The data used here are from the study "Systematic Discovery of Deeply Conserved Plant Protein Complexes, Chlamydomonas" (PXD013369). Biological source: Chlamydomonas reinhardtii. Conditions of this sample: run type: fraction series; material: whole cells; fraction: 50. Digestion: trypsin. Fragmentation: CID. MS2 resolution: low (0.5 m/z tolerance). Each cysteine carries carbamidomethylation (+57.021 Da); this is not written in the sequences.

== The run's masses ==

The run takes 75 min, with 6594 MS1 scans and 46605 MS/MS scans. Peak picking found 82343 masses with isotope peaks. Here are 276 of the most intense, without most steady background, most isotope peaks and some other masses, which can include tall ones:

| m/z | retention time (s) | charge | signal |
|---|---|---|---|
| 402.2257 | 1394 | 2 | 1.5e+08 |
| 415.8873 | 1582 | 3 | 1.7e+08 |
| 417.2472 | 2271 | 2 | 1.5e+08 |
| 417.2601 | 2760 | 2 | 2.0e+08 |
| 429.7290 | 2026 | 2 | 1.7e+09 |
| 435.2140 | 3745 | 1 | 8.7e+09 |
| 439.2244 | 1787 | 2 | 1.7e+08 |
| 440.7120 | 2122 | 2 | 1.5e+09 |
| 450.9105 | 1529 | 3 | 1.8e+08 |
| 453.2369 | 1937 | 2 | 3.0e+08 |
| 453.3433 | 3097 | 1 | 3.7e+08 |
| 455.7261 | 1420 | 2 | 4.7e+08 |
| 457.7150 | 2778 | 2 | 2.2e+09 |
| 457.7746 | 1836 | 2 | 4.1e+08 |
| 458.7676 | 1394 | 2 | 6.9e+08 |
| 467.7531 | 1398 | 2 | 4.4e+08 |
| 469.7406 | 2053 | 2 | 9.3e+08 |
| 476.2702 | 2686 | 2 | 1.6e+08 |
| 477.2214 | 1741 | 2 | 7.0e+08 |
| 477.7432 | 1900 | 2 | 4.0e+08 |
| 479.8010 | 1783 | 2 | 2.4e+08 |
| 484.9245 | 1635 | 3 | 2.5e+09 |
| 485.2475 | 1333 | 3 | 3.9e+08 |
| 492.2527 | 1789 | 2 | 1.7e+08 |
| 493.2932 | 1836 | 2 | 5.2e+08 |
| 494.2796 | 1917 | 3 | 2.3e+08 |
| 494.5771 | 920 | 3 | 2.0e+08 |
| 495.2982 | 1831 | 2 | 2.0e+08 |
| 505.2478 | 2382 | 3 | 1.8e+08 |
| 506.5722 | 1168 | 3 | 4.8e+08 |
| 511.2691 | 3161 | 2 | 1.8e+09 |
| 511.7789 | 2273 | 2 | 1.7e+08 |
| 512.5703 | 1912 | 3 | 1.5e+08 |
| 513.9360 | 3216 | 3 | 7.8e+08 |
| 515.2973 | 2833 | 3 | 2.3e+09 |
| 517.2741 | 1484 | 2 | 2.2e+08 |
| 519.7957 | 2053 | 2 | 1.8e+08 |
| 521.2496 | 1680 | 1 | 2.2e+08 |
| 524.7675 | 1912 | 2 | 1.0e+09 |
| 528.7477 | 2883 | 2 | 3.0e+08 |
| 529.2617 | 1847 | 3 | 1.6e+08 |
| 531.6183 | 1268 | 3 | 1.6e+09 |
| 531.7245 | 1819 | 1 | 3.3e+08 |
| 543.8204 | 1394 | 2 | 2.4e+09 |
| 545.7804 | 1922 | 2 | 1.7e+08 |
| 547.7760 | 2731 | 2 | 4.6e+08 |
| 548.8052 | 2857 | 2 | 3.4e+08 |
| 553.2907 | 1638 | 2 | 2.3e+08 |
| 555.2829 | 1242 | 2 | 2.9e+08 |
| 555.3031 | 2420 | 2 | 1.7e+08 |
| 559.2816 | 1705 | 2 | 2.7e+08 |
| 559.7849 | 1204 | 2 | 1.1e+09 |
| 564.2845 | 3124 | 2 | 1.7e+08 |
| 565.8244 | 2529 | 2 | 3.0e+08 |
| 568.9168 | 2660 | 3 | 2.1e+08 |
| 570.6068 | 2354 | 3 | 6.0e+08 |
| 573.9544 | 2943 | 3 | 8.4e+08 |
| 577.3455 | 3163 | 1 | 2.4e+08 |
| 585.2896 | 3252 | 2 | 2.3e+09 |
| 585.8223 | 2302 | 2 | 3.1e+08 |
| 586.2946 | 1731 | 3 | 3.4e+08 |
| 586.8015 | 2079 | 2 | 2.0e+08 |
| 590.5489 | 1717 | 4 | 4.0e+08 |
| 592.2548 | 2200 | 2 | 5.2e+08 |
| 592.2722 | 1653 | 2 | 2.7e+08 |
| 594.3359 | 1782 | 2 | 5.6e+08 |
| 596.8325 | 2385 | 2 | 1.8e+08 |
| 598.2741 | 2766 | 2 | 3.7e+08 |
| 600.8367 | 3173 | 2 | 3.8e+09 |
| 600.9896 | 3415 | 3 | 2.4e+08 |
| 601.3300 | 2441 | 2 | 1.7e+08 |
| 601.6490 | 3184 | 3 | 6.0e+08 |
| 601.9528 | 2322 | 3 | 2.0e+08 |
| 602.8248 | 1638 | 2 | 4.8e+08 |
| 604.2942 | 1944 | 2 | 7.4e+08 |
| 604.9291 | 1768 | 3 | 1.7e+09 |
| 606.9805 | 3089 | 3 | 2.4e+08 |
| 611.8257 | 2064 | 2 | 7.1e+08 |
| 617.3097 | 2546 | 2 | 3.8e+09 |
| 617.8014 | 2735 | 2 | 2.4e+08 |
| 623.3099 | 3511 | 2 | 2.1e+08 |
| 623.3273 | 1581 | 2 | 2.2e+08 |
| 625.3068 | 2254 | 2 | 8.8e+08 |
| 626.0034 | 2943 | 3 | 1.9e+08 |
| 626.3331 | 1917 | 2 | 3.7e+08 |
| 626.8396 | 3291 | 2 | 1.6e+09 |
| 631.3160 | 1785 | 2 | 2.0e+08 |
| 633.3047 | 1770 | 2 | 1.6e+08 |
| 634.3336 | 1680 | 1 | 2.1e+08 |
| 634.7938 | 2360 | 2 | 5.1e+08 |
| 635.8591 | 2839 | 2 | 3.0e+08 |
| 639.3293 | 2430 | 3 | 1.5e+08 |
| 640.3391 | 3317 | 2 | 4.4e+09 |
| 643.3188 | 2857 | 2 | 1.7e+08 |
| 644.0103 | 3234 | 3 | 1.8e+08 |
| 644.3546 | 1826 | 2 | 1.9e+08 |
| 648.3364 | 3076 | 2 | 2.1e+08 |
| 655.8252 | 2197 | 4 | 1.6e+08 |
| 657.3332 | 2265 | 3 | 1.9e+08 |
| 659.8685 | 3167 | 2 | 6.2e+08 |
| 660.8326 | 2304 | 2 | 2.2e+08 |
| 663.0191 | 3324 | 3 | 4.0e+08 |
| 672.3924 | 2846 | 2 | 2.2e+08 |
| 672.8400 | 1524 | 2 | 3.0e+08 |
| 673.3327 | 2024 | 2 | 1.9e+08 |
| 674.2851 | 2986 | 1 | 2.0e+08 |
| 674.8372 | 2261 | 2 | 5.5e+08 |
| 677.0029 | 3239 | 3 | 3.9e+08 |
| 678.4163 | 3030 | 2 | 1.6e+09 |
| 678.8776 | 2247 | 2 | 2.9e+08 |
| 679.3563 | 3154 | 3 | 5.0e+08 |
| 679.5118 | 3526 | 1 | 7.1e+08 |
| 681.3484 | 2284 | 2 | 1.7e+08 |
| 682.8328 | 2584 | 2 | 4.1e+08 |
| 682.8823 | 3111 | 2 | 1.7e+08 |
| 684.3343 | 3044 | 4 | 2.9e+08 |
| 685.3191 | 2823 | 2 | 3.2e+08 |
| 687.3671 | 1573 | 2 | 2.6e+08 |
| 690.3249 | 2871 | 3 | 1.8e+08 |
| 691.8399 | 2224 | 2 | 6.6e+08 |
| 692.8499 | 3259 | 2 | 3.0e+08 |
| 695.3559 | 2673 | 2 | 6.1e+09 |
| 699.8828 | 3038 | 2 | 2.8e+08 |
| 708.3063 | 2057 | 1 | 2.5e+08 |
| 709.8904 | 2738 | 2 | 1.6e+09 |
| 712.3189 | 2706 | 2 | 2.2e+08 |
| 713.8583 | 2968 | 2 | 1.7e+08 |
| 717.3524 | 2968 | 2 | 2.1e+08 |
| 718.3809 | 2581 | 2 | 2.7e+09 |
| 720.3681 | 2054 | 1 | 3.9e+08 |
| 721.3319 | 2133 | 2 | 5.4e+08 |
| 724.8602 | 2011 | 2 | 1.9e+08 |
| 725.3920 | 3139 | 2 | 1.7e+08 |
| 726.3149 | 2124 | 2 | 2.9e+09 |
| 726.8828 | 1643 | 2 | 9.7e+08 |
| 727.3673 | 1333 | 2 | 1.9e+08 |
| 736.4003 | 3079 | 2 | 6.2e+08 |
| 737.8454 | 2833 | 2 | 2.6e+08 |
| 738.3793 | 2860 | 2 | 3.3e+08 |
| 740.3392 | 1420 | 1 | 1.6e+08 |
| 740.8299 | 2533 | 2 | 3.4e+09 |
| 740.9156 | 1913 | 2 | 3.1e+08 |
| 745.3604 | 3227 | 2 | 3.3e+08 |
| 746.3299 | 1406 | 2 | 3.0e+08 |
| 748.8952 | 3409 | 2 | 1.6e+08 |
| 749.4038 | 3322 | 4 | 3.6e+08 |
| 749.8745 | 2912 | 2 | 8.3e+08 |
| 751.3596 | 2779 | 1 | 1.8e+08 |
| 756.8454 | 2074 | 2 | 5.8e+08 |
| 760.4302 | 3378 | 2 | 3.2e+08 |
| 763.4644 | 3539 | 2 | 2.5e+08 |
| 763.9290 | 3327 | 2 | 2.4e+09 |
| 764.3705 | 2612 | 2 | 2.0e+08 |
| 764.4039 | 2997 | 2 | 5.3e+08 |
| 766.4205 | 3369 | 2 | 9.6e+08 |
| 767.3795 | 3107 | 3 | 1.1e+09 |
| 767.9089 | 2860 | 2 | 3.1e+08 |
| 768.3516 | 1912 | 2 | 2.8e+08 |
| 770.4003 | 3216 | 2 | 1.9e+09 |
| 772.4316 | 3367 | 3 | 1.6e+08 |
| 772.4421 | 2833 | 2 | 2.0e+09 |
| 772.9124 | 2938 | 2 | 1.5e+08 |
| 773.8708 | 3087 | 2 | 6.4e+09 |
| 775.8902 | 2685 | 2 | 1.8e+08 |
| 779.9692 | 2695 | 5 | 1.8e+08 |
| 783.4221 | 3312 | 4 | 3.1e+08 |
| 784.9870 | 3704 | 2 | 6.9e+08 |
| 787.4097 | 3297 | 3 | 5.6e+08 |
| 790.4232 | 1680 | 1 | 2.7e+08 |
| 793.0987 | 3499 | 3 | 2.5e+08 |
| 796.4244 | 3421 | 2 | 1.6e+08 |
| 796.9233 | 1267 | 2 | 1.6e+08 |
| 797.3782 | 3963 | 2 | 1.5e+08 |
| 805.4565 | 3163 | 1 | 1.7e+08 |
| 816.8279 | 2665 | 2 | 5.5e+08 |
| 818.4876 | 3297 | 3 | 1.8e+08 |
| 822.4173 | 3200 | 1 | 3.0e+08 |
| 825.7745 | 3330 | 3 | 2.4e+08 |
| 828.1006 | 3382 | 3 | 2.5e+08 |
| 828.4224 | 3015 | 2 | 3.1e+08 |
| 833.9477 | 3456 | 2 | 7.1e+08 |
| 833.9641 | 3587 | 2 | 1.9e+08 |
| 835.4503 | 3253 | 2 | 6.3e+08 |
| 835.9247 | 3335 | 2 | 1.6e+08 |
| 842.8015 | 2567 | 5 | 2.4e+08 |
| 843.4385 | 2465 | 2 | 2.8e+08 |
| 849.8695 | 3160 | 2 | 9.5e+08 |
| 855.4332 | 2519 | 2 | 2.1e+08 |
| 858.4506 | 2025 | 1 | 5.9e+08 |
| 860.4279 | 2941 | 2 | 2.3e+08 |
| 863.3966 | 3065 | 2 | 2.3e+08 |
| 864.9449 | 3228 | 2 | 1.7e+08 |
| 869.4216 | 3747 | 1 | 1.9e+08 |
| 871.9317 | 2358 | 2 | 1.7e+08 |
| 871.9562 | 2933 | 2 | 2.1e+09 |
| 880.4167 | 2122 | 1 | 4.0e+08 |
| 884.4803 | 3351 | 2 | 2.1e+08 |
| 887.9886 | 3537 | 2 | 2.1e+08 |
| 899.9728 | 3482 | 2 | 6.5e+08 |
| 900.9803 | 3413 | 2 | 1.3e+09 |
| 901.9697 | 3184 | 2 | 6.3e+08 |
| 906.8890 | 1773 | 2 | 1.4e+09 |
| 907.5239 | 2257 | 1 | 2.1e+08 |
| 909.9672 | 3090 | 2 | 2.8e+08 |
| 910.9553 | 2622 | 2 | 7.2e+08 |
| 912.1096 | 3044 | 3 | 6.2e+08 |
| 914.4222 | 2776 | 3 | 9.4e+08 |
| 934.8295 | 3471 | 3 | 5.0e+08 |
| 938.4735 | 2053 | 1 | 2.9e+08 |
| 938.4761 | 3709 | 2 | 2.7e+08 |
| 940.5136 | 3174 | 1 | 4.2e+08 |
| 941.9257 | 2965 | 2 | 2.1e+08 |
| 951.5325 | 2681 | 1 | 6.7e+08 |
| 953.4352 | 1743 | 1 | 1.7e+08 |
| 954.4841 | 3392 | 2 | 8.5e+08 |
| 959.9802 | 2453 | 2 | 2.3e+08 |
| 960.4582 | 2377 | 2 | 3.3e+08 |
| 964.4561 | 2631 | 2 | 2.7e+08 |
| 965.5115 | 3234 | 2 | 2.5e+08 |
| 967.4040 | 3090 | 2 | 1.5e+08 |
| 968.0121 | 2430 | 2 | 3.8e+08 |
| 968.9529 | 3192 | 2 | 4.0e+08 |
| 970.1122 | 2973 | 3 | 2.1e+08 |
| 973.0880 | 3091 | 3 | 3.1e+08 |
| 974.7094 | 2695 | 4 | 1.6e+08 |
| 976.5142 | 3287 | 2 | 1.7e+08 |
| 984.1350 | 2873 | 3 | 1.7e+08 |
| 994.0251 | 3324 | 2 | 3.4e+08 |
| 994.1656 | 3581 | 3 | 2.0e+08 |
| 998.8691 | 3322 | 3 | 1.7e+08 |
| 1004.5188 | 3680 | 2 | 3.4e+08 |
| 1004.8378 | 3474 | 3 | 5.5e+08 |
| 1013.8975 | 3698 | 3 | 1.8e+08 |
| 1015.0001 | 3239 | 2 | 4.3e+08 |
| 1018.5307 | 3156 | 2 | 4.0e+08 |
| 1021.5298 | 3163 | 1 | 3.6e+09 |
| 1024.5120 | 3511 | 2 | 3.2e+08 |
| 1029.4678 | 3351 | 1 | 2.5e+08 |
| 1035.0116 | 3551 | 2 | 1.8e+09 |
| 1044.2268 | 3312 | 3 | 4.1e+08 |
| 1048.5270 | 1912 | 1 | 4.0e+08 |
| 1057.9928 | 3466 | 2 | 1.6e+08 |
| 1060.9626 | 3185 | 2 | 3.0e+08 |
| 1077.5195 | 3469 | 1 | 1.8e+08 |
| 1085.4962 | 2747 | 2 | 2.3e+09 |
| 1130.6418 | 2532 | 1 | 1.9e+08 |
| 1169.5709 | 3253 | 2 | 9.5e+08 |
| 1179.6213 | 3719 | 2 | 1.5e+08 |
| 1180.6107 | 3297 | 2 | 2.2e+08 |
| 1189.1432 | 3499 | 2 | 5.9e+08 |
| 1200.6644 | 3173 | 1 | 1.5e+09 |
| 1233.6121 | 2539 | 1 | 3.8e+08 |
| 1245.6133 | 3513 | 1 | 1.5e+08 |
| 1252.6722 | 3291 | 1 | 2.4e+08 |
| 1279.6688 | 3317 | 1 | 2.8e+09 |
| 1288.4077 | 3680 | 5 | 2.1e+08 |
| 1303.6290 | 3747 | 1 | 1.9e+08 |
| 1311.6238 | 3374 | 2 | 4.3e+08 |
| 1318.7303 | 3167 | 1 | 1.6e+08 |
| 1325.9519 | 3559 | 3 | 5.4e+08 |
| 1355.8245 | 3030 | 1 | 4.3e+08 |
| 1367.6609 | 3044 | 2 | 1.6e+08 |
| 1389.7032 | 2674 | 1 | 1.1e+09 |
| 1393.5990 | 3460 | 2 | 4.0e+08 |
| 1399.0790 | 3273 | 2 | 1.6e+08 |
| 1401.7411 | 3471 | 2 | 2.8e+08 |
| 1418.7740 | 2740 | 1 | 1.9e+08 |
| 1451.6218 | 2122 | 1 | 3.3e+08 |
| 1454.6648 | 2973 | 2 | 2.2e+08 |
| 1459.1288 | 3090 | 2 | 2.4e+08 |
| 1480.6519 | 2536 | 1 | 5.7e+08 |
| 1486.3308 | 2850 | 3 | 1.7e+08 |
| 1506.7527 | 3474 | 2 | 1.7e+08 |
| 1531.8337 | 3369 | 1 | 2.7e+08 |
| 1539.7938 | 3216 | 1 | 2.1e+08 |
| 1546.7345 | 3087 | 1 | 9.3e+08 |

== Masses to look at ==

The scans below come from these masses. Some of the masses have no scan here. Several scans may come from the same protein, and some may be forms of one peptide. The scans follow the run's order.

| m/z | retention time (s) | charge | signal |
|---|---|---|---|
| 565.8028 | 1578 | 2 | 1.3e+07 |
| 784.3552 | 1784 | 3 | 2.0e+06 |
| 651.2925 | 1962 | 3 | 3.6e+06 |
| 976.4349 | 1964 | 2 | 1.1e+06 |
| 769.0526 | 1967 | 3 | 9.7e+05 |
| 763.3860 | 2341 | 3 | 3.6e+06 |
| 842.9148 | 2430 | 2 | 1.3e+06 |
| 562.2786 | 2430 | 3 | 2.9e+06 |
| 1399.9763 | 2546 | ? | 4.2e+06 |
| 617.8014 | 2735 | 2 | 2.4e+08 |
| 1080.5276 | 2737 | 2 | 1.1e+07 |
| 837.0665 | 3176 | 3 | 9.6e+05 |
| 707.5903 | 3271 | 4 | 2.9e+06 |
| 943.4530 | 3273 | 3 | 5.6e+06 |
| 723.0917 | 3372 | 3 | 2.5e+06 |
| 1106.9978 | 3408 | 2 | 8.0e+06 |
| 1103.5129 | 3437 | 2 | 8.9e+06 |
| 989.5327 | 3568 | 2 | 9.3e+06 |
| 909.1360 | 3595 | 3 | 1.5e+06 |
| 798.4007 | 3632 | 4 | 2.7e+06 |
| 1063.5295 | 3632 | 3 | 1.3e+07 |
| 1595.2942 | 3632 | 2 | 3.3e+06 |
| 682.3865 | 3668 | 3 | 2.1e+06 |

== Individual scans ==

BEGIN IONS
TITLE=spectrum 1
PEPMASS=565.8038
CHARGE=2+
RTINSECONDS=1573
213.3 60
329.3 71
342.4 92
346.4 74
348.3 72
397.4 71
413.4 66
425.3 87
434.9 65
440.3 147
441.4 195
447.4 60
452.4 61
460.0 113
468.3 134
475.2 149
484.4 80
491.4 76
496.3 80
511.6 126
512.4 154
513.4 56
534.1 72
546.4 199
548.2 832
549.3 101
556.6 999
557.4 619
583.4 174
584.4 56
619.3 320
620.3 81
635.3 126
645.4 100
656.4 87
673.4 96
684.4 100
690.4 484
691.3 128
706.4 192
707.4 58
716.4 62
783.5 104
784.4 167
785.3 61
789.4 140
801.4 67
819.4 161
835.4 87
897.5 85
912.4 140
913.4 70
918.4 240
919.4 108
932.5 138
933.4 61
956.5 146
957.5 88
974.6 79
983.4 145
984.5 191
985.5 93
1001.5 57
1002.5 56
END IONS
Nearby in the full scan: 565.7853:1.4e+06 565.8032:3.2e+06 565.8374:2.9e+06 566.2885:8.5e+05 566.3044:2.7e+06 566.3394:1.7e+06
Fragment annotation: 556.6: p-H2O(2+), 548.2: y5, 690.4: y7, 619.3: y6, 918.4: y9, 441.4: b4, 583.4: b6, 512.4: b5, 956.5: b10, 789.4: y8, 691.3: y7+i, 460.0: y9(2+), 919.4: y9+i, 549.3: y5+i, 673.4: y7-NH3, 342.4: b3, 957.5: b10+i, 620.3: y6+i, 491.4: y4, 413.4: a4, 213.3: b2, 513.4: b5+i, 584.4: b6+i
Candidate sequences:
1. LVEVAAGCGVR (99%)

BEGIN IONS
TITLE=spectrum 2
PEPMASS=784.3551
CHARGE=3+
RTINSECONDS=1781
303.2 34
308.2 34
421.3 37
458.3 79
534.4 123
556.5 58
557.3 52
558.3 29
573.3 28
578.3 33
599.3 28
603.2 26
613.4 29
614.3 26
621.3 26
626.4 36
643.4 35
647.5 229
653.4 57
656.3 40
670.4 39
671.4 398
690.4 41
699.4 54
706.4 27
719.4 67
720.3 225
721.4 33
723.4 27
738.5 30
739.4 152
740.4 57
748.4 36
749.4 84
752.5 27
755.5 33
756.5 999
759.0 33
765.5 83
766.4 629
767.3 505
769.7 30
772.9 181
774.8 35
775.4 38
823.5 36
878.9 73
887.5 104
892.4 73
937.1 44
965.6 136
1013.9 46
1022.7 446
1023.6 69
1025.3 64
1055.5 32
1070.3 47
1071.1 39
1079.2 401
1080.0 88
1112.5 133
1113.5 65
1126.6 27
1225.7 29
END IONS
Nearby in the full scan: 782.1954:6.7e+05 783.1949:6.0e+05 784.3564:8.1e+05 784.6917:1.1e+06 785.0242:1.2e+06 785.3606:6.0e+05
Fragment annotation: 1022.7: y19(2+), 1079.2: y20(2+), 965.6: y18(2+), 1112.5: y11, 887.5: y16(2+), 892.4: y9, 1113.5: y11+i, 937.1: y17(2+), 690.4: y7, 823.5: y15(2+), 303.2: y3, 308.2: b3, 759.0: y14(2+), 578.3: b6, 1055.5: y10, 1225.7: y12, 613.4: y12(2+), 706.4: b7, 1126.6: b10
Candidate sequences:
1. GHINGVQECMIGYSDSGKDAGR (99%)

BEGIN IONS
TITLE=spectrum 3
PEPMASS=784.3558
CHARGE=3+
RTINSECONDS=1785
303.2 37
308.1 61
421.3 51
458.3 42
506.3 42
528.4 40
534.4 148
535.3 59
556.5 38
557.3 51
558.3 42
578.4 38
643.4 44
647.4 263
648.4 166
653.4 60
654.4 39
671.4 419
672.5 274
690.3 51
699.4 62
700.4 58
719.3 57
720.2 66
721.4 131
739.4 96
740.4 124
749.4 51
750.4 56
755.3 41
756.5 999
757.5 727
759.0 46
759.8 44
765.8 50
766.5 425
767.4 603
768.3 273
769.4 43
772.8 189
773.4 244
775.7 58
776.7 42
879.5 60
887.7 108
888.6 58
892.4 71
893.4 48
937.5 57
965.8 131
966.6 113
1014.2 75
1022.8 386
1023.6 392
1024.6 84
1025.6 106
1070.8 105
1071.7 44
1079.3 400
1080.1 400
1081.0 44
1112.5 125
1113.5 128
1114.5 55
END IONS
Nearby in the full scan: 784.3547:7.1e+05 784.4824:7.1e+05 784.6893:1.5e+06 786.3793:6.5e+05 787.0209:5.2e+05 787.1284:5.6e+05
The same precursor as scan 2 and at about the same time. The peaks in common include scan 2's y7, y9, y11, y14(2+), y16(2+), y18(2+), y19(2+) and y20(2+).
Fragment annotation: 1080.1: b21-H2O(2+), 1079.3: y20(2+), 1022.8: y19(2+), 965.8: y18(2+), 721.4: b13-H2O(2+), 1112.5: y11, 887.7: y16(2+), 892.4: y9, 308.1: b3, 690.3: y7, 893.4: y9+i, 759.0: y14(2+), 578.4: b6, 303.2: y3
Candidate sequences:
1. GHINGVQECMIGYSDSGKDAGR (99%)

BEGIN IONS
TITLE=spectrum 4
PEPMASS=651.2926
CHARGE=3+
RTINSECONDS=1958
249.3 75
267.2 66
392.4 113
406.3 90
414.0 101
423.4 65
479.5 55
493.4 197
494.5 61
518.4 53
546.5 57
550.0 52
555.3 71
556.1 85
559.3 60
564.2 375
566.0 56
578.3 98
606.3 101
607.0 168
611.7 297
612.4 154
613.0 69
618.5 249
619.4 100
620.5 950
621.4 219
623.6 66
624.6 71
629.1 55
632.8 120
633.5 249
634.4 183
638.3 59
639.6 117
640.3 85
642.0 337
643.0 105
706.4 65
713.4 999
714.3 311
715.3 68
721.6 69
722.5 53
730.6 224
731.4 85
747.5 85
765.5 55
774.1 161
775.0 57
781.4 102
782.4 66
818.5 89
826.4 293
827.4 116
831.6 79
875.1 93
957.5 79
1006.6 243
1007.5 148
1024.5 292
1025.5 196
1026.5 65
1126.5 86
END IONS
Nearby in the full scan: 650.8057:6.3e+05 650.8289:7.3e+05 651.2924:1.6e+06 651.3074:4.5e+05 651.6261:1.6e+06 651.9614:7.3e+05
Against scan 2, the neutral mass is about 399.19 Da lighter. Recurring here: scan 2's b6, b7 and b10. Shifted by that mass, divided by the ion's charge: that scan's y9 to 493.4 (y5 here), y11 to 713.4 (y7 here), y12 to 826.4 (y8 here), y12(2+) to 414.0 (y8(2+) here), y14(2+) to 559.3 (y10(2+) here).
Fragment annotation: 713.4: y7, 620.5: b11(2+), 564.2: b10(2+), 714.3: y7+i, 826.4: y8, 730.6: b13(2+), 493.4: y5, 774.1: b14(2+), 827.4: y8+i, 414.0: y8(2+), 578.3: b6, 875.1: b16(2+), 406.3: y4, 818.5: b8-NH3, 1126.5: b10, 957.5: y9, 831.6: b15(2+), 706.4: b7, 494.5: y5+i, 559.3: y10(2+), 638.3: y6-H2O
Candidate sequences:
1. GHINGVQECMIGYSDSGK (99%)

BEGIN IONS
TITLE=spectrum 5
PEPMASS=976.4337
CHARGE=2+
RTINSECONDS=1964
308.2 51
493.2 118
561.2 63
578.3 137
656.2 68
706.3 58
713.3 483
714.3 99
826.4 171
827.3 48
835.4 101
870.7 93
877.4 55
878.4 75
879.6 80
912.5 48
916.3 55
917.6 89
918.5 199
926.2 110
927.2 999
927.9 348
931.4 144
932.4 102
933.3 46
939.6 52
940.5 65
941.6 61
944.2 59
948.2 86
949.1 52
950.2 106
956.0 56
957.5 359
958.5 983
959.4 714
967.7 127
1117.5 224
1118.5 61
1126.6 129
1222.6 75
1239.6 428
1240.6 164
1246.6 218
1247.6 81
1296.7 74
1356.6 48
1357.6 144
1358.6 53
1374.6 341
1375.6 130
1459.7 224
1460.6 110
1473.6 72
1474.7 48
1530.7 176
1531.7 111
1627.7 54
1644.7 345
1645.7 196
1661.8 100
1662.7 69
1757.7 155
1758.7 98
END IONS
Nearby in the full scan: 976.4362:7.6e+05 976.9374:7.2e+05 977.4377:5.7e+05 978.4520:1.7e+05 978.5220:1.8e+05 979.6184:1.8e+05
The same neutral mass as scan 4, in a different charge state and at about the same time. Recurring here: that scan's b6, b7, b10, y5, y7, y8 and y9.
Fragment annotation: 713.3: y7, 1239.6: b11, 957.5: y9, 1644.7: y15, 1374.6: y12, 1117.5: y10, 1459.7: b13, 1246.6: y11, 1645.7: y15+i, 1530.7: y14, 826.4: y8, 1240.6: b11+i, 1757.7: y16, 1357.6: y12-NH3, 578.3: b6, 1375.6: y12+i, 1126.6: b10, 967.7: p-H2O(2+), 493.2: y5, 1531.7: y14+i, 1460.6: b13+i, 835.4: b8, 1661.8: b15, 714.3: y7+i, 1758.7: y16+i, 948.2: y17(2+), 1247.6: y11+i, 879.6: y16(2+), 1222.6: b11-NH3, 1296.7: b12, 1473.6: y13, 1662.7: b15+i, 656.2: y6, 940.5: y9-NH3, 561.2: b6-NH3, 1118.5: y10+i, 706.3: b7, 1627.7: y15-NH3, 1358.6: y12-NH3+i, 308.2: b3, 827.3: y8+i, 1474.7: y13+i, 1356.6: y12-H2O
Candidate sequences:
1. GHINGVQECMIGYSDSGK (99%)

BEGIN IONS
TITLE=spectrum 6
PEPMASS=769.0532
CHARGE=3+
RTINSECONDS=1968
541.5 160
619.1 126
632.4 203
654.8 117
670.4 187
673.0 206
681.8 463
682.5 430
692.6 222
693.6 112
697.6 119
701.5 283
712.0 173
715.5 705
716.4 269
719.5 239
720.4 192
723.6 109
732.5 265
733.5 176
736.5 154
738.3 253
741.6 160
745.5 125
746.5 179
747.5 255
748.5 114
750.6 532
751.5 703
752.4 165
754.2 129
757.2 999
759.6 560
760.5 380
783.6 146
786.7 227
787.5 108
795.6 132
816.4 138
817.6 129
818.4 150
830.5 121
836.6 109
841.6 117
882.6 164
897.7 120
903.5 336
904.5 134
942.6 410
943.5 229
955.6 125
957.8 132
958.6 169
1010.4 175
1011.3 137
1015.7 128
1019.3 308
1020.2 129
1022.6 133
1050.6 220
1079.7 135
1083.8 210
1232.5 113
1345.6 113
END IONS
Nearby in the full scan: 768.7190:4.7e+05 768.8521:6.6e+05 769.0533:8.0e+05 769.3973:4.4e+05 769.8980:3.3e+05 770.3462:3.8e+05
Fragment annotation: 715.5: y6, 681.8: y12(2+), 942.6: b9, 903.5: y8, 701.5: b13(2+), 716.4: y6+i, 732.5: y13(2+), 943.5: b9+i, 1050.6: y9, 670.4: b6, 882.6: y16(2+), 541.5: b5, 816.4: y7, 1079.7: b20(2+) or y20-H2O(2+), 904.5: y8+i, 957.8: b18(2+), 795.6: b15(2+), 841.6: b8
Candidate sequences:
1. KSVLLEGNTPSQM[+15.9949]STPNLDEK as its M+1 isotope (98%)

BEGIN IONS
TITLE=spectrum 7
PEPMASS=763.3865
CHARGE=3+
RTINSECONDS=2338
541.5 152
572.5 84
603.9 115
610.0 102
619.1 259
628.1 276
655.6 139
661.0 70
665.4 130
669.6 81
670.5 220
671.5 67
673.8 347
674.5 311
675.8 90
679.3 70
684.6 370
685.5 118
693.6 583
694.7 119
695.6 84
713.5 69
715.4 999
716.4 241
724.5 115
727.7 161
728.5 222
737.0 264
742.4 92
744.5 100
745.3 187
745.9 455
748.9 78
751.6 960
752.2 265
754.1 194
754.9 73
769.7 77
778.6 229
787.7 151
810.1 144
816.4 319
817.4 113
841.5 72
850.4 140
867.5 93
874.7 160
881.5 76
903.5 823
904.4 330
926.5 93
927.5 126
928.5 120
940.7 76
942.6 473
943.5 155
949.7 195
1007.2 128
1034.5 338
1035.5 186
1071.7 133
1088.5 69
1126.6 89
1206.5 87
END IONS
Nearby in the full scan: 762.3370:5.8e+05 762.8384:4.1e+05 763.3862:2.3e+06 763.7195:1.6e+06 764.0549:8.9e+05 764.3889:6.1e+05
Fragment annotation: 715.4: y6, 903.5: y8, 693.6: b13(2+), 942.6: b9, 673.8: y12(2+), 1034.5: y9, 904.4: y8+i, 816.4: y7, 628.1: b12(2+), 737.0: b14(2+), 716.4: y6+i, 670.5: b6, 949.7: b18(2+), 1035.5: y9+i, 874.7: y16(2+), 943.5: b9+i, 541.5: b5, 787.7: b15(2+), 810.1: y15(2+), 1071.7: b20(2+) or y20-H2O(2+), 1007.2: b19(2+), 724.5: y13(2+), 817.4: y7+i, 1126.6: b11, 940.7: b18-H2O(2+), 841.5: b8, 671.5: b6+i
Candidate sequences:
1. KSVLLEGNTPSQMSTPNLDEK (99%)

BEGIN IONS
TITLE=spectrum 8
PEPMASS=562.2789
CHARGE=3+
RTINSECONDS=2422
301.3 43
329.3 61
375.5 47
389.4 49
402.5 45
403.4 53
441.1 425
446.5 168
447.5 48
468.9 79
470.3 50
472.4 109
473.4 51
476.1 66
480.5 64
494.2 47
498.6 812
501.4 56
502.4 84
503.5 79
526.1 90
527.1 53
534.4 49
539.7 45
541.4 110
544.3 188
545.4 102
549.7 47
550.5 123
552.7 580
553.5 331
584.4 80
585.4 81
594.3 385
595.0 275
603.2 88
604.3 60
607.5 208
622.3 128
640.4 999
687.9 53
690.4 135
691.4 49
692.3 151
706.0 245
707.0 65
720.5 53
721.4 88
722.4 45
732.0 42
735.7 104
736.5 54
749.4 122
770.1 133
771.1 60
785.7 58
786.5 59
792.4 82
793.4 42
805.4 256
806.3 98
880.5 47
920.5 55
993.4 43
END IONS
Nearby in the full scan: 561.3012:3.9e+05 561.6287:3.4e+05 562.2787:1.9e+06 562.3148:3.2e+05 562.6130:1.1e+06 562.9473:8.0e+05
Fragment annotation: 498.6: b9(2+), 441.1: b8(2+), 594.3: y11(2+), 805.4: y7, 607.5: b11(2+), 692.3: b6, 690.4: y6, 770.1: b14(2+), 749.4: b7, 541.4: y5-H2O, 472.4: y4, 806.3: y7+i, 585.4: y11-H2O(2+), 468.9: y8(2+), 720.5: b13(2+), 403.4: y7(2+), 691.4: y6+i, 880.5: b8, 993.4: y9
Candidate sequences:
1. RPLMPPGMDMSPEVK (99%)

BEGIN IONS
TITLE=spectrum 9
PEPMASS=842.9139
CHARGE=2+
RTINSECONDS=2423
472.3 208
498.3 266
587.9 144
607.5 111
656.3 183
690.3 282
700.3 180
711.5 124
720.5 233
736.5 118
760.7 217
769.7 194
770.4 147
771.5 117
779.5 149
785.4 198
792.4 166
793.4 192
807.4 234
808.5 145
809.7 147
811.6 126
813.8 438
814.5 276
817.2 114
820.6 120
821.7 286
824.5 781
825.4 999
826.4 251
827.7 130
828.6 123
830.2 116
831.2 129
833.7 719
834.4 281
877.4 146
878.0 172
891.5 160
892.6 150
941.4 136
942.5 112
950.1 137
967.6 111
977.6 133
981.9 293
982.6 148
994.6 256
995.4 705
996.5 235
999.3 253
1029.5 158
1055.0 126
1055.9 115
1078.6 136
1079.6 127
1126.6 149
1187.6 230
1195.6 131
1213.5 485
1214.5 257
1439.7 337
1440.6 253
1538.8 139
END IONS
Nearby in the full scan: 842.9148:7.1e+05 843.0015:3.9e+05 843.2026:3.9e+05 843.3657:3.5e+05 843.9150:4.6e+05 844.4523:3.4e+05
The same neutral mass as scan 8, in a different charge state and at about the same time. Shared peaks include scan 8's b11(2+), b13(2+), y4 and y6.
Fragment annotation: 833.7: p-H2O(2+), 995.4: b9, 1213.5: b11, 1439.7: b13, 690.3: y6, 498.3: b4, 1214.5: b11+i, 1440.6: b13+i, 996.5: b9+i, 720.5: b13(2+), 1187.6: y11, 472.3: y4, 1126.6: b10, 1538.8: b14, 977.6: b9-H2O, 1195.6: b11-H2O, 607.5: b11(2+)
Candidate sequences:
1. RPLMPPGMDMSPEVK (90%)

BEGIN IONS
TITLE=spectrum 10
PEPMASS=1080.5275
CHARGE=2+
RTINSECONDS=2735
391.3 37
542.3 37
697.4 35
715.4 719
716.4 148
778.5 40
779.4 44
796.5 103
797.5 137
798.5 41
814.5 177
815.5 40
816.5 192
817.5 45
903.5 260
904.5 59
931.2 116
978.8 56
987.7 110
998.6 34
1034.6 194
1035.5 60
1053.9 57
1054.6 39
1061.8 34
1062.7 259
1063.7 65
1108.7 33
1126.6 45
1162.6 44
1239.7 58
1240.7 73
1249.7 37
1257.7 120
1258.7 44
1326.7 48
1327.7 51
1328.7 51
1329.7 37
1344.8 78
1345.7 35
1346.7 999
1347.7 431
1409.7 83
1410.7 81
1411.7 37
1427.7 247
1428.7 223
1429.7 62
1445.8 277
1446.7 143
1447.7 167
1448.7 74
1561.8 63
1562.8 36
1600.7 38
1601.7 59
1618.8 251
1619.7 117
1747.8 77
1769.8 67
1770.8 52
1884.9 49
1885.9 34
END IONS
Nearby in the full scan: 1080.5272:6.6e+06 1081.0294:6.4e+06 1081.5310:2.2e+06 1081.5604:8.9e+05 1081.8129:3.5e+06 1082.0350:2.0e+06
Against scan 7, the neutral mass is about 128.10 Da lighter. Recurring here: scan 7's y6, y7, y8 and y9. Moved by the same mass: scan 7's b6 to 542.3 (b5 here), b9 to 814.5 (b8 here), b11 to 998.6 (b10 here).
Fragment annotation: 1346.7: y12, 715.4: y6, 1347.7: y12+i, 1445.8: b14, 903.5: y8, 1618.8: y15, 1427.7: b14-H2O, 1034.6: y9, 816.5: y7, 814.5: b8, 1447.7: y13, 716.4: y6+i, 1446.7: b14+i, 797.5: b8-NH3, 1257.7: b12, 1619.7: y15+i, 931.2: y17(2+), 987.7: y18(2+), 796.5: b8-H2O, 1344.8: b13, 1747.8: y16, 1448.7: y13+i, 1240.7: b12-NH3, 1769.8: b17, 1561.8: y14, 1035.5: y9+i, 904.5: y8+i, 1601.7: y15-NH3, 1239.7: b12-H2O, 1770.8: b17+i, 1328.7: y12-H2O, 1327.7: b13-NH3, 1884.9: b18, 1326.7: b13-H2O, 817.5: y7+i, 1126.6: b11, 1162.6: y10, 1258.7: b12+i, 815.5: b8+i, 1600.7: y15-H2O, 542.3: b5, 391.3: y3, 1249.7: y11, 1562.8: y14+i, 697.4: y6-H2O, 1345.7: b13+i, 1885.9: b18+i, 998.6: b10, 1108.7: b11-H2O
Candidate sequences:
1. SVLLEGNTPSQMSTPNLDEK (99%)

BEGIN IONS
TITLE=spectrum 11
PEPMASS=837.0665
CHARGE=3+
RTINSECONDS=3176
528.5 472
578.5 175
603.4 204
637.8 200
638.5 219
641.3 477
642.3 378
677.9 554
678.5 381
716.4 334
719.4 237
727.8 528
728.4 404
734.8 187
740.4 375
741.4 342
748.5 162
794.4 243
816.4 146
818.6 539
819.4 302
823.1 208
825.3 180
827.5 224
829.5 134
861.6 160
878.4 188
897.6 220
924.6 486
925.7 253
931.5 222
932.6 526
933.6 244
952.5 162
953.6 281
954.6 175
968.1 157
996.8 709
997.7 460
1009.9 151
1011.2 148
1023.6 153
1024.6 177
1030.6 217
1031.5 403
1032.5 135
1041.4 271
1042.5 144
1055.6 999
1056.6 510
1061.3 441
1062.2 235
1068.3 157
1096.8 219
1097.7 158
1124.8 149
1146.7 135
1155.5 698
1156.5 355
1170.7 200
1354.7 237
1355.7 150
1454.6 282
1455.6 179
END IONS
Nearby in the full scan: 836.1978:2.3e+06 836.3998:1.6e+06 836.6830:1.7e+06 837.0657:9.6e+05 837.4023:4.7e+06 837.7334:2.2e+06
Fragment annotation: 1055.6: y9, 1155.5: b10, 677.9: y12(2+), 727.8: b13(2+), 1056.6: y9+i, 528.5: y9(2+), 1156.5: b10+i, 716.4: y6, 1454.6: b13, 1041.4: b9, 1354.7: y12, 931.5: y16(2+), 897.6: b16(2+), 603.4: y5, 1170.7: y10, 878.4: b8, 734.8: y13(2+), 1455.6: b13+i, 578.5: b10(2+), 1068.3: b19(2+), 1355.7: y12+i, 1124.8: b20(2+), 816.4: y14(2+), 1042.5: b9+i, 829.5: y7
Candidate sequences:
1. FRDGGDTEYNPSDPEIIDLLSR (99%)

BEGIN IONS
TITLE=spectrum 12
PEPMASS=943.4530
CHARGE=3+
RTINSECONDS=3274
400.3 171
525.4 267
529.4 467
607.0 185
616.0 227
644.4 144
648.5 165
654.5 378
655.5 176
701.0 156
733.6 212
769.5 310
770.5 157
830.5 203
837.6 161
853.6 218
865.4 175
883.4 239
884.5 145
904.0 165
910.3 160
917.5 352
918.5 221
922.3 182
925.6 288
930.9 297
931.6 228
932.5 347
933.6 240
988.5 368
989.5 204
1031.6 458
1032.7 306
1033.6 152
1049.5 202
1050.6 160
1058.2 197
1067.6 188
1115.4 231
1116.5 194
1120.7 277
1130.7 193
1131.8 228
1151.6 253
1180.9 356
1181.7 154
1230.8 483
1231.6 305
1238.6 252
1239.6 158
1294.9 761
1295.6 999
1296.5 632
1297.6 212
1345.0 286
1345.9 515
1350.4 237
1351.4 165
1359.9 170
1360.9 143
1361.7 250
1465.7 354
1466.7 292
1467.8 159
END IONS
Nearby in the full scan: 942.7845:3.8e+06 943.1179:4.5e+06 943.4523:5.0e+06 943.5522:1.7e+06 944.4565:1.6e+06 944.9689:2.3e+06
Fragment annotation: 1295.6: y11, 1294.9: y23(2+), 1296.5: y11+i, 529.4: y4, 988.5: y8, 1180.9: y21(2+), 1465.7: y13, 917.5: y7, 1466.7: y13+i, 1151.6: y9, 1238.6: y10, 1361.7: b12, 883.4: b8, 918.5: y7+i, 733.6: y13(2+), 989.5: y8+i, 830.5: y6, 1067.6: b10-H2O, 922.3: y16(2+), 865.4: b8-H2O, 400.3: y3, 648.5: y11(2+), 1239.6: y10+i, 701.0: b13-H2O(2+), 884.5: b8+i, 644.4: y5
Candidate sequences:
1. HTEVMDAVTTYLGLGSYASWDEPKR as its M+2 isotope (99%)

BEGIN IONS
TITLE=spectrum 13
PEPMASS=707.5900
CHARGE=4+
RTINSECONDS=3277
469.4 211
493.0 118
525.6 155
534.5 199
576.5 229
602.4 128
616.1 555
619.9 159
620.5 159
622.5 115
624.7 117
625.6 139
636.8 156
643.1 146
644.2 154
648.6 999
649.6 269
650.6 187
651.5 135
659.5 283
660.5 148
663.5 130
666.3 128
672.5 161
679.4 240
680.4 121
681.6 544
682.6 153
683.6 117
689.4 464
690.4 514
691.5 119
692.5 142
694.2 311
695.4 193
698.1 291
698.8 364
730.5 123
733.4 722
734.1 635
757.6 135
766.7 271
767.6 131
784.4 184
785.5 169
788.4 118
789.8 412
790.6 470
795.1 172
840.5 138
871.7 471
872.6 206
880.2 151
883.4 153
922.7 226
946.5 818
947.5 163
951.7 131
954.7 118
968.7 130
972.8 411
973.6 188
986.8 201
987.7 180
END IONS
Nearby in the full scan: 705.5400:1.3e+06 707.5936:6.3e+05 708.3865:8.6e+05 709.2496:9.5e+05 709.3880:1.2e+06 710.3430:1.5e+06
Fragment annotation: 648.6: y17(3+) or y11(2+), 733.4: y13(2+), 681.6: b12(2+), 871.7: y15(2+), 789.8: y14(2+), 972.8: y17(2+), 784.4: b7, 795.1: b15(2+), 644.2: y5, 883.4: b8
Candidate sequences:
1. HTEVMDAVTTYLGLGSYASWDEPKR as its M+1 isotope (90%)

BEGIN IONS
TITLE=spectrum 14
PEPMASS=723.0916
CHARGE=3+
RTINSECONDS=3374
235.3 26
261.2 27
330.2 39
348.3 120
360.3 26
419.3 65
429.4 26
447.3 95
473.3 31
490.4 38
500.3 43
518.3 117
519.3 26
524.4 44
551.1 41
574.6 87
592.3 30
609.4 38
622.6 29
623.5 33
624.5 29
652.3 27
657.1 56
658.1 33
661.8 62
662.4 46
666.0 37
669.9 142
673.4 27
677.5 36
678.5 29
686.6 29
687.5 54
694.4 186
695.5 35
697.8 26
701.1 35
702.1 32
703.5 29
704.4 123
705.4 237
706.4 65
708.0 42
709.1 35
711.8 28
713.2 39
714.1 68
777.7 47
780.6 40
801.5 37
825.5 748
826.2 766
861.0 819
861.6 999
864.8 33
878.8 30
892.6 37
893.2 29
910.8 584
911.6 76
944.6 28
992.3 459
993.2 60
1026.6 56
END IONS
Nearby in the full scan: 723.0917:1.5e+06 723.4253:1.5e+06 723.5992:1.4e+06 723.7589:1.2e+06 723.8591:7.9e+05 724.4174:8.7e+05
Fragment annotation: 861.0: y16(2+), 825.5: y15(2+), 910.8: y17(2+), 992.3: y18(2+), 694.4: y19(3+), 348.3: b3, 518.3: b5, 447.3: b4, 574.6: y16(3+), 500.3: b5-H2O, 330.2: b3-H2O, 801.5: y7, 473.3: y4, 519.3: b5+i
Candidate sequences:
1. SPYVAPLNVLQALSLQGLRK (90%)

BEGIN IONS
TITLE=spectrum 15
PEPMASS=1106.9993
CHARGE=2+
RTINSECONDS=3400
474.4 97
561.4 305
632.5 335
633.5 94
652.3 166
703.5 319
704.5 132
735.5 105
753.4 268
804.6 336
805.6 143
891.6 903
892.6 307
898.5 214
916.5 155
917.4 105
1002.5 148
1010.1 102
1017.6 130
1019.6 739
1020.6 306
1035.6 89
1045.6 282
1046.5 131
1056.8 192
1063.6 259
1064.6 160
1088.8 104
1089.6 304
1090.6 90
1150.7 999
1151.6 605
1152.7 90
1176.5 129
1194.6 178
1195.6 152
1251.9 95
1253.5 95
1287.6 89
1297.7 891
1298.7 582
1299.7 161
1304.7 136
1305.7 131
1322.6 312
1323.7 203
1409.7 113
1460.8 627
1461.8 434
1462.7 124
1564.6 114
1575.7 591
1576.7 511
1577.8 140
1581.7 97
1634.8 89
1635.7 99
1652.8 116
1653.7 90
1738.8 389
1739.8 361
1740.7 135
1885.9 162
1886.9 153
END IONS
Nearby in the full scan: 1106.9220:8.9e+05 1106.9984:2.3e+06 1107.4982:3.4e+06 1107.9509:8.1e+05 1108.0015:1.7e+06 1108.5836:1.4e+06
Fragment annotation: 1150.7: y11, 891.6: y9, 1297.7: y12, 1019.6: y10, 1460.8: y13, 1151.6: y11+i, 1575.7: y14, 1298.7: y12+i, 1576.7: y14+i, 1461.8: y13+i, 1738.8: y15, 804.6: y8, 632.5: y6, 703.5: y7, 1322.6: b10, 892.6: y9+i, 1020.6: y10+i, 561.4: y5, 1045.6: b8-H2O, 753.4: b6, 1063.6: b8, 898.5: b7-H2O, 1323.7: b10+i, 1056.8: y18(2+), 1194.6: b9, 1885.9: y16, 1064.6: b8+i, 916.5: b7, 1886.9: y16+i, 1195.6: b9+i, 1002.5: y10-NH3, 805.6: y8+i, 1304.7: b10-H2O, 704.5: y7+i, 1305.7: b10-H2O+i, 1046.5: b8-H2O+i, 1176.5: b9-H2O, 1652.8: b14, 1409.7: b11, 735.5: b6-H2O, 917.4: b7+i, 1635.7: b14-NH3, 474.4: y4, 1581.7: b13, 633.5: y6+i, 1653.7: b14+i, 1035.6: a8, 1634.8: b14-H2O
Candidate sequences:
1. TPEFYDYFMQSTAASELGR (99%)

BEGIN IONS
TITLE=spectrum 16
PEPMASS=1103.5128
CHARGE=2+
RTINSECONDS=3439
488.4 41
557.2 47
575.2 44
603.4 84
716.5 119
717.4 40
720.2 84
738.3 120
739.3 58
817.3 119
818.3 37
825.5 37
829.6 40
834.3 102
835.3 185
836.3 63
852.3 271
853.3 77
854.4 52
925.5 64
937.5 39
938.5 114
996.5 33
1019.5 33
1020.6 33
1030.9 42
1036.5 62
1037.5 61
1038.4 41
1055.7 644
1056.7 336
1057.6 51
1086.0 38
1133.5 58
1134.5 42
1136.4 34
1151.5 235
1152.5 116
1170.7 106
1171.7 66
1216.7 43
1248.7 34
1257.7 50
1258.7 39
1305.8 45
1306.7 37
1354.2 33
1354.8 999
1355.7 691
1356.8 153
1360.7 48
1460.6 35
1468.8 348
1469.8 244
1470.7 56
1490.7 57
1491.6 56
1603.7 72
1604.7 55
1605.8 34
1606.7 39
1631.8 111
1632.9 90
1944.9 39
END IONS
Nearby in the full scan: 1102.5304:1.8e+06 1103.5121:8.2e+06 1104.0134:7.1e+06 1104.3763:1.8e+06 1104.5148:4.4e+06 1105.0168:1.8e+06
Relative to scan 11, the neutral mass is about 303.17 Da lighter. The peaks in common include that scan's y5, y6, y7, y9, y10 and y12. Shifted by that mass: scan 11's b8 to 575.2 (b6 here), b9 to 738.3 (b7 here), b10 to 852.3 (b8 here), b13 to 1151.5 (b11 here).
Fragment annotation: 1354.8: y12, 1355.7: y12+i, 1055.7: y9, 1468.8: y13, 1056.7: y9+i, 852.3: b8, 1469.8: y13+i, 1151.5: b11, 835.3: b8-NH3, 738.3: b7, 716.5: y6, 1152.5: b11+i, 1631.8: y14, 1170.7: y10, 834.3: b8-H2O, 1632.9: y14+i, 720.2: b7-H2O, 603.4: y5, 853.3: b8+i, 1603.7: b15, 1171.7: y10+i, 836.3: b8-NH3+i, 1036.5: b10, 739.3: b7+i, 1133.5: b11-H2O, 1490.7: b14, 1491.6: b14+i, 1604.7: b15+i, 1257.7: y11, 557.2: b6-H2O, 575.2: b6, 488.4: y4, 717.4: y6+i, 829.6: y7, 1944.9: b18, 1258.7: y11+i, 1019.5: b10-NH3
Candidate sequences:
1. DGGDTEYNPSDPEIIDLLSR (99%)

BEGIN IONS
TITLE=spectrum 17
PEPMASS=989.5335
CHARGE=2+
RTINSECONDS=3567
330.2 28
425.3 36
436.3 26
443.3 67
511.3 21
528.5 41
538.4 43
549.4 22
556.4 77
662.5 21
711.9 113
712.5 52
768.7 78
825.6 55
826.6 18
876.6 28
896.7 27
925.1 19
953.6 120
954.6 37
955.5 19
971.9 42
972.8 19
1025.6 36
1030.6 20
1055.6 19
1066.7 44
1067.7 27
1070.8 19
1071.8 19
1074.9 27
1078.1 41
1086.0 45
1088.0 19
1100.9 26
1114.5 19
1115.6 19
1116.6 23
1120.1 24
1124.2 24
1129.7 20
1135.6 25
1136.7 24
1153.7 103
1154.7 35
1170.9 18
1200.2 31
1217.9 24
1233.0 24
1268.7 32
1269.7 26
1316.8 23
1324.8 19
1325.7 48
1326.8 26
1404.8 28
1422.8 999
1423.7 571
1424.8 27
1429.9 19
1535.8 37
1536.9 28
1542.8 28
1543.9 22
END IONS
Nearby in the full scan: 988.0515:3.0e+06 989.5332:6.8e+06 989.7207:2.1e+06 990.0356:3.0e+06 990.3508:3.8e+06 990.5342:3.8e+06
Fragment annotation: 1422.8: y14, 1423.7: y14+i, 953.6: y9, 711.9: y14(2+), 1153.7: y11 or b12, 768.7: y15(2+), 556.4: b5, 443.3: b4, 1325.7: y13, 1066.7: y10, 538.4: b5-H2O, 528.5: a5, 1535.8: y15, 954.6: y9+i, 1025.6: b10, 425.3: b4-H2O, 1268.7: y12, 876.6: y17(2+), 1404.8: y14-H2O, 1542.8: b15, 1536.9: y15+i, 1067.7: y10+i, 896.7: y8, 1269.7: y12+i, 436.3: y4, 1326.8: y13+i, 1316.8: b13, 1543.9: b15+i, 549.4: y5, 662.5: y6, 1429.9: b14
Candidate sequences:
1. ILSELPGDSLGAYIISMAK (99%)

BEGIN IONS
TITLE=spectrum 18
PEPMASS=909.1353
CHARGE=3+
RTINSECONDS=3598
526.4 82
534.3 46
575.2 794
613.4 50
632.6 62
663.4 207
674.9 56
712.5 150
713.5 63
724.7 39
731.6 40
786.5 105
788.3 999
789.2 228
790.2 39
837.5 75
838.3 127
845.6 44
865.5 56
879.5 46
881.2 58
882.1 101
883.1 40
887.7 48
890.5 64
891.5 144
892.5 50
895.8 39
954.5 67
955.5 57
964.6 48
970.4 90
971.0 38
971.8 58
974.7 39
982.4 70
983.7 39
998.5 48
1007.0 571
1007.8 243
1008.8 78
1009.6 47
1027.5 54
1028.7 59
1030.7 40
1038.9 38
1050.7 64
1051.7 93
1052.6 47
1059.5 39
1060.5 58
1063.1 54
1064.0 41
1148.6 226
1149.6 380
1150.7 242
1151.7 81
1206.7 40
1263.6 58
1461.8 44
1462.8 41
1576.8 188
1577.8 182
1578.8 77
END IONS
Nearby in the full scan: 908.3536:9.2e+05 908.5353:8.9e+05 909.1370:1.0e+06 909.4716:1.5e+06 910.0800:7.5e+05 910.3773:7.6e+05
Fragment annotation: 575.2: y10(2+), 1148.6: y10, 1576.8: b15, 1577.8: b15+i, 786.5: y6, 1051.7: y9, 970.4: b19(2+), 526.4: y9(2+), 954.5: y8, 1263.6: y11, 881.2: y16(2+), 674.9: b13(2+), 865.5: b8, 964.6: b9, 1052.6: y9+i, 1461.8: b14, 1462.8: b14+i, 1206.7: b11
Candidate sequences:
1. TLDLYTSAVLEAALDPPPAPAQEWR as its M+1 isotope (90%)

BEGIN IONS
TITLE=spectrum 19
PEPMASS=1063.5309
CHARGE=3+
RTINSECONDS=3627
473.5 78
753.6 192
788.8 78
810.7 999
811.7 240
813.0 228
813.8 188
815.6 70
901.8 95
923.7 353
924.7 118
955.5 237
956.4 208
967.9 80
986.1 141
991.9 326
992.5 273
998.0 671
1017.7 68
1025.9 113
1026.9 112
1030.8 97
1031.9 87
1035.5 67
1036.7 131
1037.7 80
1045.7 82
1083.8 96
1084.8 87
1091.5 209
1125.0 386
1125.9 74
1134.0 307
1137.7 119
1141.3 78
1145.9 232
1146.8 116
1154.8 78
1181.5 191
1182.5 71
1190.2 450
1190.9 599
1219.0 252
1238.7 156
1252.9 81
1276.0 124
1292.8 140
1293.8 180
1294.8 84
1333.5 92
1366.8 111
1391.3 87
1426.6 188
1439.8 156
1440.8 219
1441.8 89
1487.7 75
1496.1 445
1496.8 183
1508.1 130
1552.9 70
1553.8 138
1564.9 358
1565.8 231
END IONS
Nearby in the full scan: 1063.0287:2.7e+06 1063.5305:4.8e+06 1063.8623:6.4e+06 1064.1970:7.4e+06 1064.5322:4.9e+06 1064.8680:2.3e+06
Fragment annotation: 810.7: y6, 1190.2: b22(2+), 1496.1: y26(2+), 1125.0: b21-H2O(2+), 1564.9: b14, 923.7: y7, 1134.0: b21(2+), 1219.0: b23(2+), 811.7: y6+i, 1145.9: y20(2+), 1565.8: b14+i, 813.0: y14(2+), 753.6: y5, 1181.5: b22-H2O(2+), 1426.6: b26(2+), 1238.7: y10, 1036.7: y8, 1508.1: b27(2+), 1276.0: b24(2+), 1137.7: y9, 924.7: y7+i, 1030.8: y18(2+) or y27(3+), 901.8: b17-H2O(2+), 1333.5: b25(2+), 1252.9: y22(2+), 1037.7: y8+i, 1017.7: b19-H2O(2+)
Candidate sequences:
1. VVPLFETLDDLHNAPGTMTTLLGNDWYR (99%)

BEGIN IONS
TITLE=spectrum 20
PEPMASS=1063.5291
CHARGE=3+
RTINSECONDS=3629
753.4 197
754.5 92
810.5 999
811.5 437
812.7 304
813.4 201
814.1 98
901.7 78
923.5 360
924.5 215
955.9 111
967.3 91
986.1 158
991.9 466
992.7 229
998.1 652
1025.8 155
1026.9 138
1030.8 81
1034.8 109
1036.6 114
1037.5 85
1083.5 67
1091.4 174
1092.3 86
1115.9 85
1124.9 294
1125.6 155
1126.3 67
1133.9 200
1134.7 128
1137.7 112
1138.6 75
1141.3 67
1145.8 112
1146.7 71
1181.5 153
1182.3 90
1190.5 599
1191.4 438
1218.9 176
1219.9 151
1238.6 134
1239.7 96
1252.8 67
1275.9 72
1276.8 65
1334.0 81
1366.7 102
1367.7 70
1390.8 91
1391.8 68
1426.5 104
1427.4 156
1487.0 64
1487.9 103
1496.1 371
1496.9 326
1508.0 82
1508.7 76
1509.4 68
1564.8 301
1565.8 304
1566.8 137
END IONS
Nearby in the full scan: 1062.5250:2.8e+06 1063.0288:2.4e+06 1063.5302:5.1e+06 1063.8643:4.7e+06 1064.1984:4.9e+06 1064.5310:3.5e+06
The same precursor as scan 19 and at about the same time. The peaks in common include that scan's y6, y7, y8, y9, y10, y20(2+), y22(2+) and y26(2+).
Fragment annotation: 810.5: y6, 1190.5: b22(2+), 811.5: y6+i, 1496.1: y26(2+), 923.5: y7, 1565.8: b14+i, 1564.8: b14, 1124.9: b21-H2O(2+), 924.5: y7+i, 1133.9: b21(2+), 753.4: y5, 1218.9: b23(2+), 1238.6: y10, 1036.6: y8, 1145.8: y20(2+), 1137.7: y9, 1426.5: b26(2+), 1239.7: y10+i, 754.5: y5+i, 1390.8: y24(2+), 1037.5: y8+i, 1508.0: b27(2+), 1030.8: y18(2+) or y27(3+), 901.7: b17-H2O(2+), 1138.6: y9+i, 1275.9: b24(2+), 1252.8: y22(2+), 1487.0: y26-H2O(2+)
Candidate sequences:
1. VVPLFETLDDLHNAPGTMTTLLGNDWYR (99%)

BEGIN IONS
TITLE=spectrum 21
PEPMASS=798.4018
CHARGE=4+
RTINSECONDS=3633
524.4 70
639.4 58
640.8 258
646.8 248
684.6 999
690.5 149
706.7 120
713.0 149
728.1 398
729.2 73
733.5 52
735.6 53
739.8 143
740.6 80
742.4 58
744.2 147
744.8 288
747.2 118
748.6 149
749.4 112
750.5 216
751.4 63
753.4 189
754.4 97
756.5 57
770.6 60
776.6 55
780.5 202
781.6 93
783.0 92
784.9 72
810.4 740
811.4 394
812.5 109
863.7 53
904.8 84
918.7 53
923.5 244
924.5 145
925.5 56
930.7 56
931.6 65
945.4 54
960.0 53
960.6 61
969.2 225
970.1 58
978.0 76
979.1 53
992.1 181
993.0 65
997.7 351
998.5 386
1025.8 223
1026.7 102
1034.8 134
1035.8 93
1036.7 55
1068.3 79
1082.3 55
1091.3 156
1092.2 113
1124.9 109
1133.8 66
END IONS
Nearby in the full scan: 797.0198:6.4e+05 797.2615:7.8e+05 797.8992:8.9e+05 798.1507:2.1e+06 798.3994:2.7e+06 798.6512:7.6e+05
Fragment annotation: 810.4: y6, 811.4: y6+i, 997.7: y26(3+), 923.5: y7, 753.4: y5, 690.5: b12(2+), 924.5: y7+i, 754.4: y5+i, 783.0: b14(2+), 524.4: y3, 1133.8: b21(2+), 639.4: y4
Candidate sequences:
1. VVPLFETLDDLHNAPGTMTTLLGNDWYR as its M+2 isotope (90%)

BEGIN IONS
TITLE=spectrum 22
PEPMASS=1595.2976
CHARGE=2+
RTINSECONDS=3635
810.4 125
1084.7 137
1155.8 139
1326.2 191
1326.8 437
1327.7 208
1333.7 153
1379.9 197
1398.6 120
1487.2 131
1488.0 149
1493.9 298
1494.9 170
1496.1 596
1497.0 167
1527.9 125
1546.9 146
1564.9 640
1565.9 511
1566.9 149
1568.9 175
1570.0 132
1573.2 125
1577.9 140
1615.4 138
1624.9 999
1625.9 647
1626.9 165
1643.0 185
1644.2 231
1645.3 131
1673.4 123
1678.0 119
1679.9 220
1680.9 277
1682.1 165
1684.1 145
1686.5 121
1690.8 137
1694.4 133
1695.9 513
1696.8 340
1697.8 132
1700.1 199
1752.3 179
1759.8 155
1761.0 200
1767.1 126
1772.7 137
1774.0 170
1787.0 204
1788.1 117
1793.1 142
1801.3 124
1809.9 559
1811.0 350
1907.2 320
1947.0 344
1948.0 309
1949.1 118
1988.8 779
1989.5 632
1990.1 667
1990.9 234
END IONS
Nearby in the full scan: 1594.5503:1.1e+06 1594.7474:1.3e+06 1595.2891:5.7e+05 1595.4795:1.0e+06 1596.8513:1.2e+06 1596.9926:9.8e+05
Fragment annotation: 1624.9: y14, 1625.9: y14+i, 1564.9: b14, 1496.1: y26(2+), 1809.9: y16, 1695.9: y15, 1565.9: b14+i, 1811.0: y16+i, 1947.0: y17, 1696.8: y15+i, 1948.0: y17+i, 1493.9: b13, 1379.9: b12, 1494.9: b13+i, 1546.9: b14-H2O, 810.4: y6, 1527.9: y13
Candidate sequences:
1. VVPLFETLDDLHNAPGTMTTLLGNDWYR as its M+1 isotope (90%)

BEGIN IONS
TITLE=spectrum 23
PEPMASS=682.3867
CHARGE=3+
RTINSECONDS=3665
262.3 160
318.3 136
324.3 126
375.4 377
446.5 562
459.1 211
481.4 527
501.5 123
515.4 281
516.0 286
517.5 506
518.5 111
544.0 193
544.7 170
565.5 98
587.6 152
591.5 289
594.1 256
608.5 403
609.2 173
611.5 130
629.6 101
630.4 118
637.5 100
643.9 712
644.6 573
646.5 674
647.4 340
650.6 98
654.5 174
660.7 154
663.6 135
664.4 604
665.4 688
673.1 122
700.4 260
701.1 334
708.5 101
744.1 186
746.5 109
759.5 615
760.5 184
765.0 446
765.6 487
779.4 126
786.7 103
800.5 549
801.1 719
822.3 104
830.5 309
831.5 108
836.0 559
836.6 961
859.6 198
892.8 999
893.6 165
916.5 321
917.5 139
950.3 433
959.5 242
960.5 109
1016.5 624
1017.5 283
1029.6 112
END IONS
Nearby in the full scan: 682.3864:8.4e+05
Fragment annotation: 892.8: b17(2+), 643.9: b12(2+), 646.5: y6, 1016.5: y10, 759.5: y7, 446.5: y4, 836.0: b16(2+), 800.5: b15(2+), 517.5: y5, 765.0: b14(2+), 950.3: b18(2+), 608.5: b11(2+), 375.4: y3, 647.4: y6+i, 916.5: b8, 830.5: y8, 1017.5: y10+i, 515.4: b9(2+), 700.4: b13(2+), 594.1: y12(2+), 959.5: y9, 459.1: b8(2+), 859.6: b7, 544.0: b10(2+), 760.5: y7+i, 262.3: y2, 917.5: b8+i, 1029.6: b9, 518.5: y5+i, 746.5: b6, 960.5: y9+i, 831.5: y8+i, 565.5: y11(2+), 650.6: y13(2+)
Candidate sequences:
1. LHLPVWLGIGEALEAAIDK (99%)

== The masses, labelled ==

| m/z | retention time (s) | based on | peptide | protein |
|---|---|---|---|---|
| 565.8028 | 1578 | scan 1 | LVEVAAGCGVR | Ppc1 |
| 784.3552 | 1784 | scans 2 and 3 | GHINGVQECMIGYSDSGKDAGR | Ppc1 |
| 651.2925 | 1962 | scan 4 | GHINGVQECMIGYSDSGK | Ppc1 |
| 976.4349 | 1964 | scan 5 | GHINGVQECMIGYSDSGK | Ppc1 |
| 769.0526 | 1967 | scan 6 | KSVLLEGNTPSQM[+15.9949]STPNLDEK as its M+1 isotope | Ppc1 |
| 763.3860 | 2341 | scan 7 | KSVLLEGNTPSQMSTPNLDEK | Ppc1 |
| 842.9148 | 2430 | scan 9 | RPLMPPGMDMSPEVK | Ppc1 |
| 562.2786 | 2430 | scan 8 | RPLMPPGMDMSPEVK | Ppc1 |
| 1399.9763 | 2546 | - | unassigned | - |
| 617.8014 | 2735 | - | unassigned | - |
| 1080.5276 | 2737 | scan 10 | SVLLEGNTPSQMSTPNLDEK | Ppc1 |
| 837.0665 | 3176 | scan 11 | FRDGGDTEYNPSDPEIIDLLSR | Ppc1 |
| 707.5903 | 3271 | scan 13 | HTEVMDAVTTYLGLGSYASWDEPKR as its M+1 isotope | Ppc1 |
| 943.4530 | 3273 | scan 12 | HTEVMDAVTTYLGLGSYASWDEPKR as its M+2 isotope | Ppc1 |
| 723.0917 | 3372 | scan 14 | SPYVAPLNVLQALSLQGLRK | Ppc1 |
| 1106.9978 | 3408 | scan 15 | TPEFYDYFMQSTAASELGR | Ppc1 |
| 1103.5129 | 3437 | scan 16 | DGGDTEYNPSDPEIIDLLSR | Ppc1 |
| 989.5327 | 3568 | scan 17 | ILSELPGDSLGAYIISMAK | Ppc1 |
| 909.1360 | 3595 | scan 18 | TLDLYTSAVLEAALDPPPAPAQEWR as its M+1 isotope | Ppc1 |
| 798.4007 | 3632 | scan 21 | VVPLFETLDDLHNAPGTMTTLLGNDWYR as its M+2 isotope | Ppc1 |
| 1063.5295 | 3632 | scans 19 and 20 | VVPLFETLDDLHNAPGTMTTLLGNDWYR | Ppc1 |
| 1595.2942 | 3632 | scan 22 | VVPLFETLDDLHNAPGTMTTLLGNDWYR as its M+1 isotope | Ppc1 |
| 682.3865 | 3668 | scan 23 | LHLPVWLGIGEALEAAIDK | Ppc1 |

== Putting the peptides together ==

- Scans 1, 2, 3, 4, 5, 6, 7, 8, 9, 10, 11, 12, 13, 14, 15, 16, 17, 18, 19, 20, 21, 22 and 23: 15 peptides of Phosphoenolpyruvate carboxylase 1 (Ppc1, P81831). These scans cover residues 460-484, 496-510, 518-536, 559-608, 622-632, 688-712, 733-751, 783-801, 872-892 and 897-938 of its 974 residues.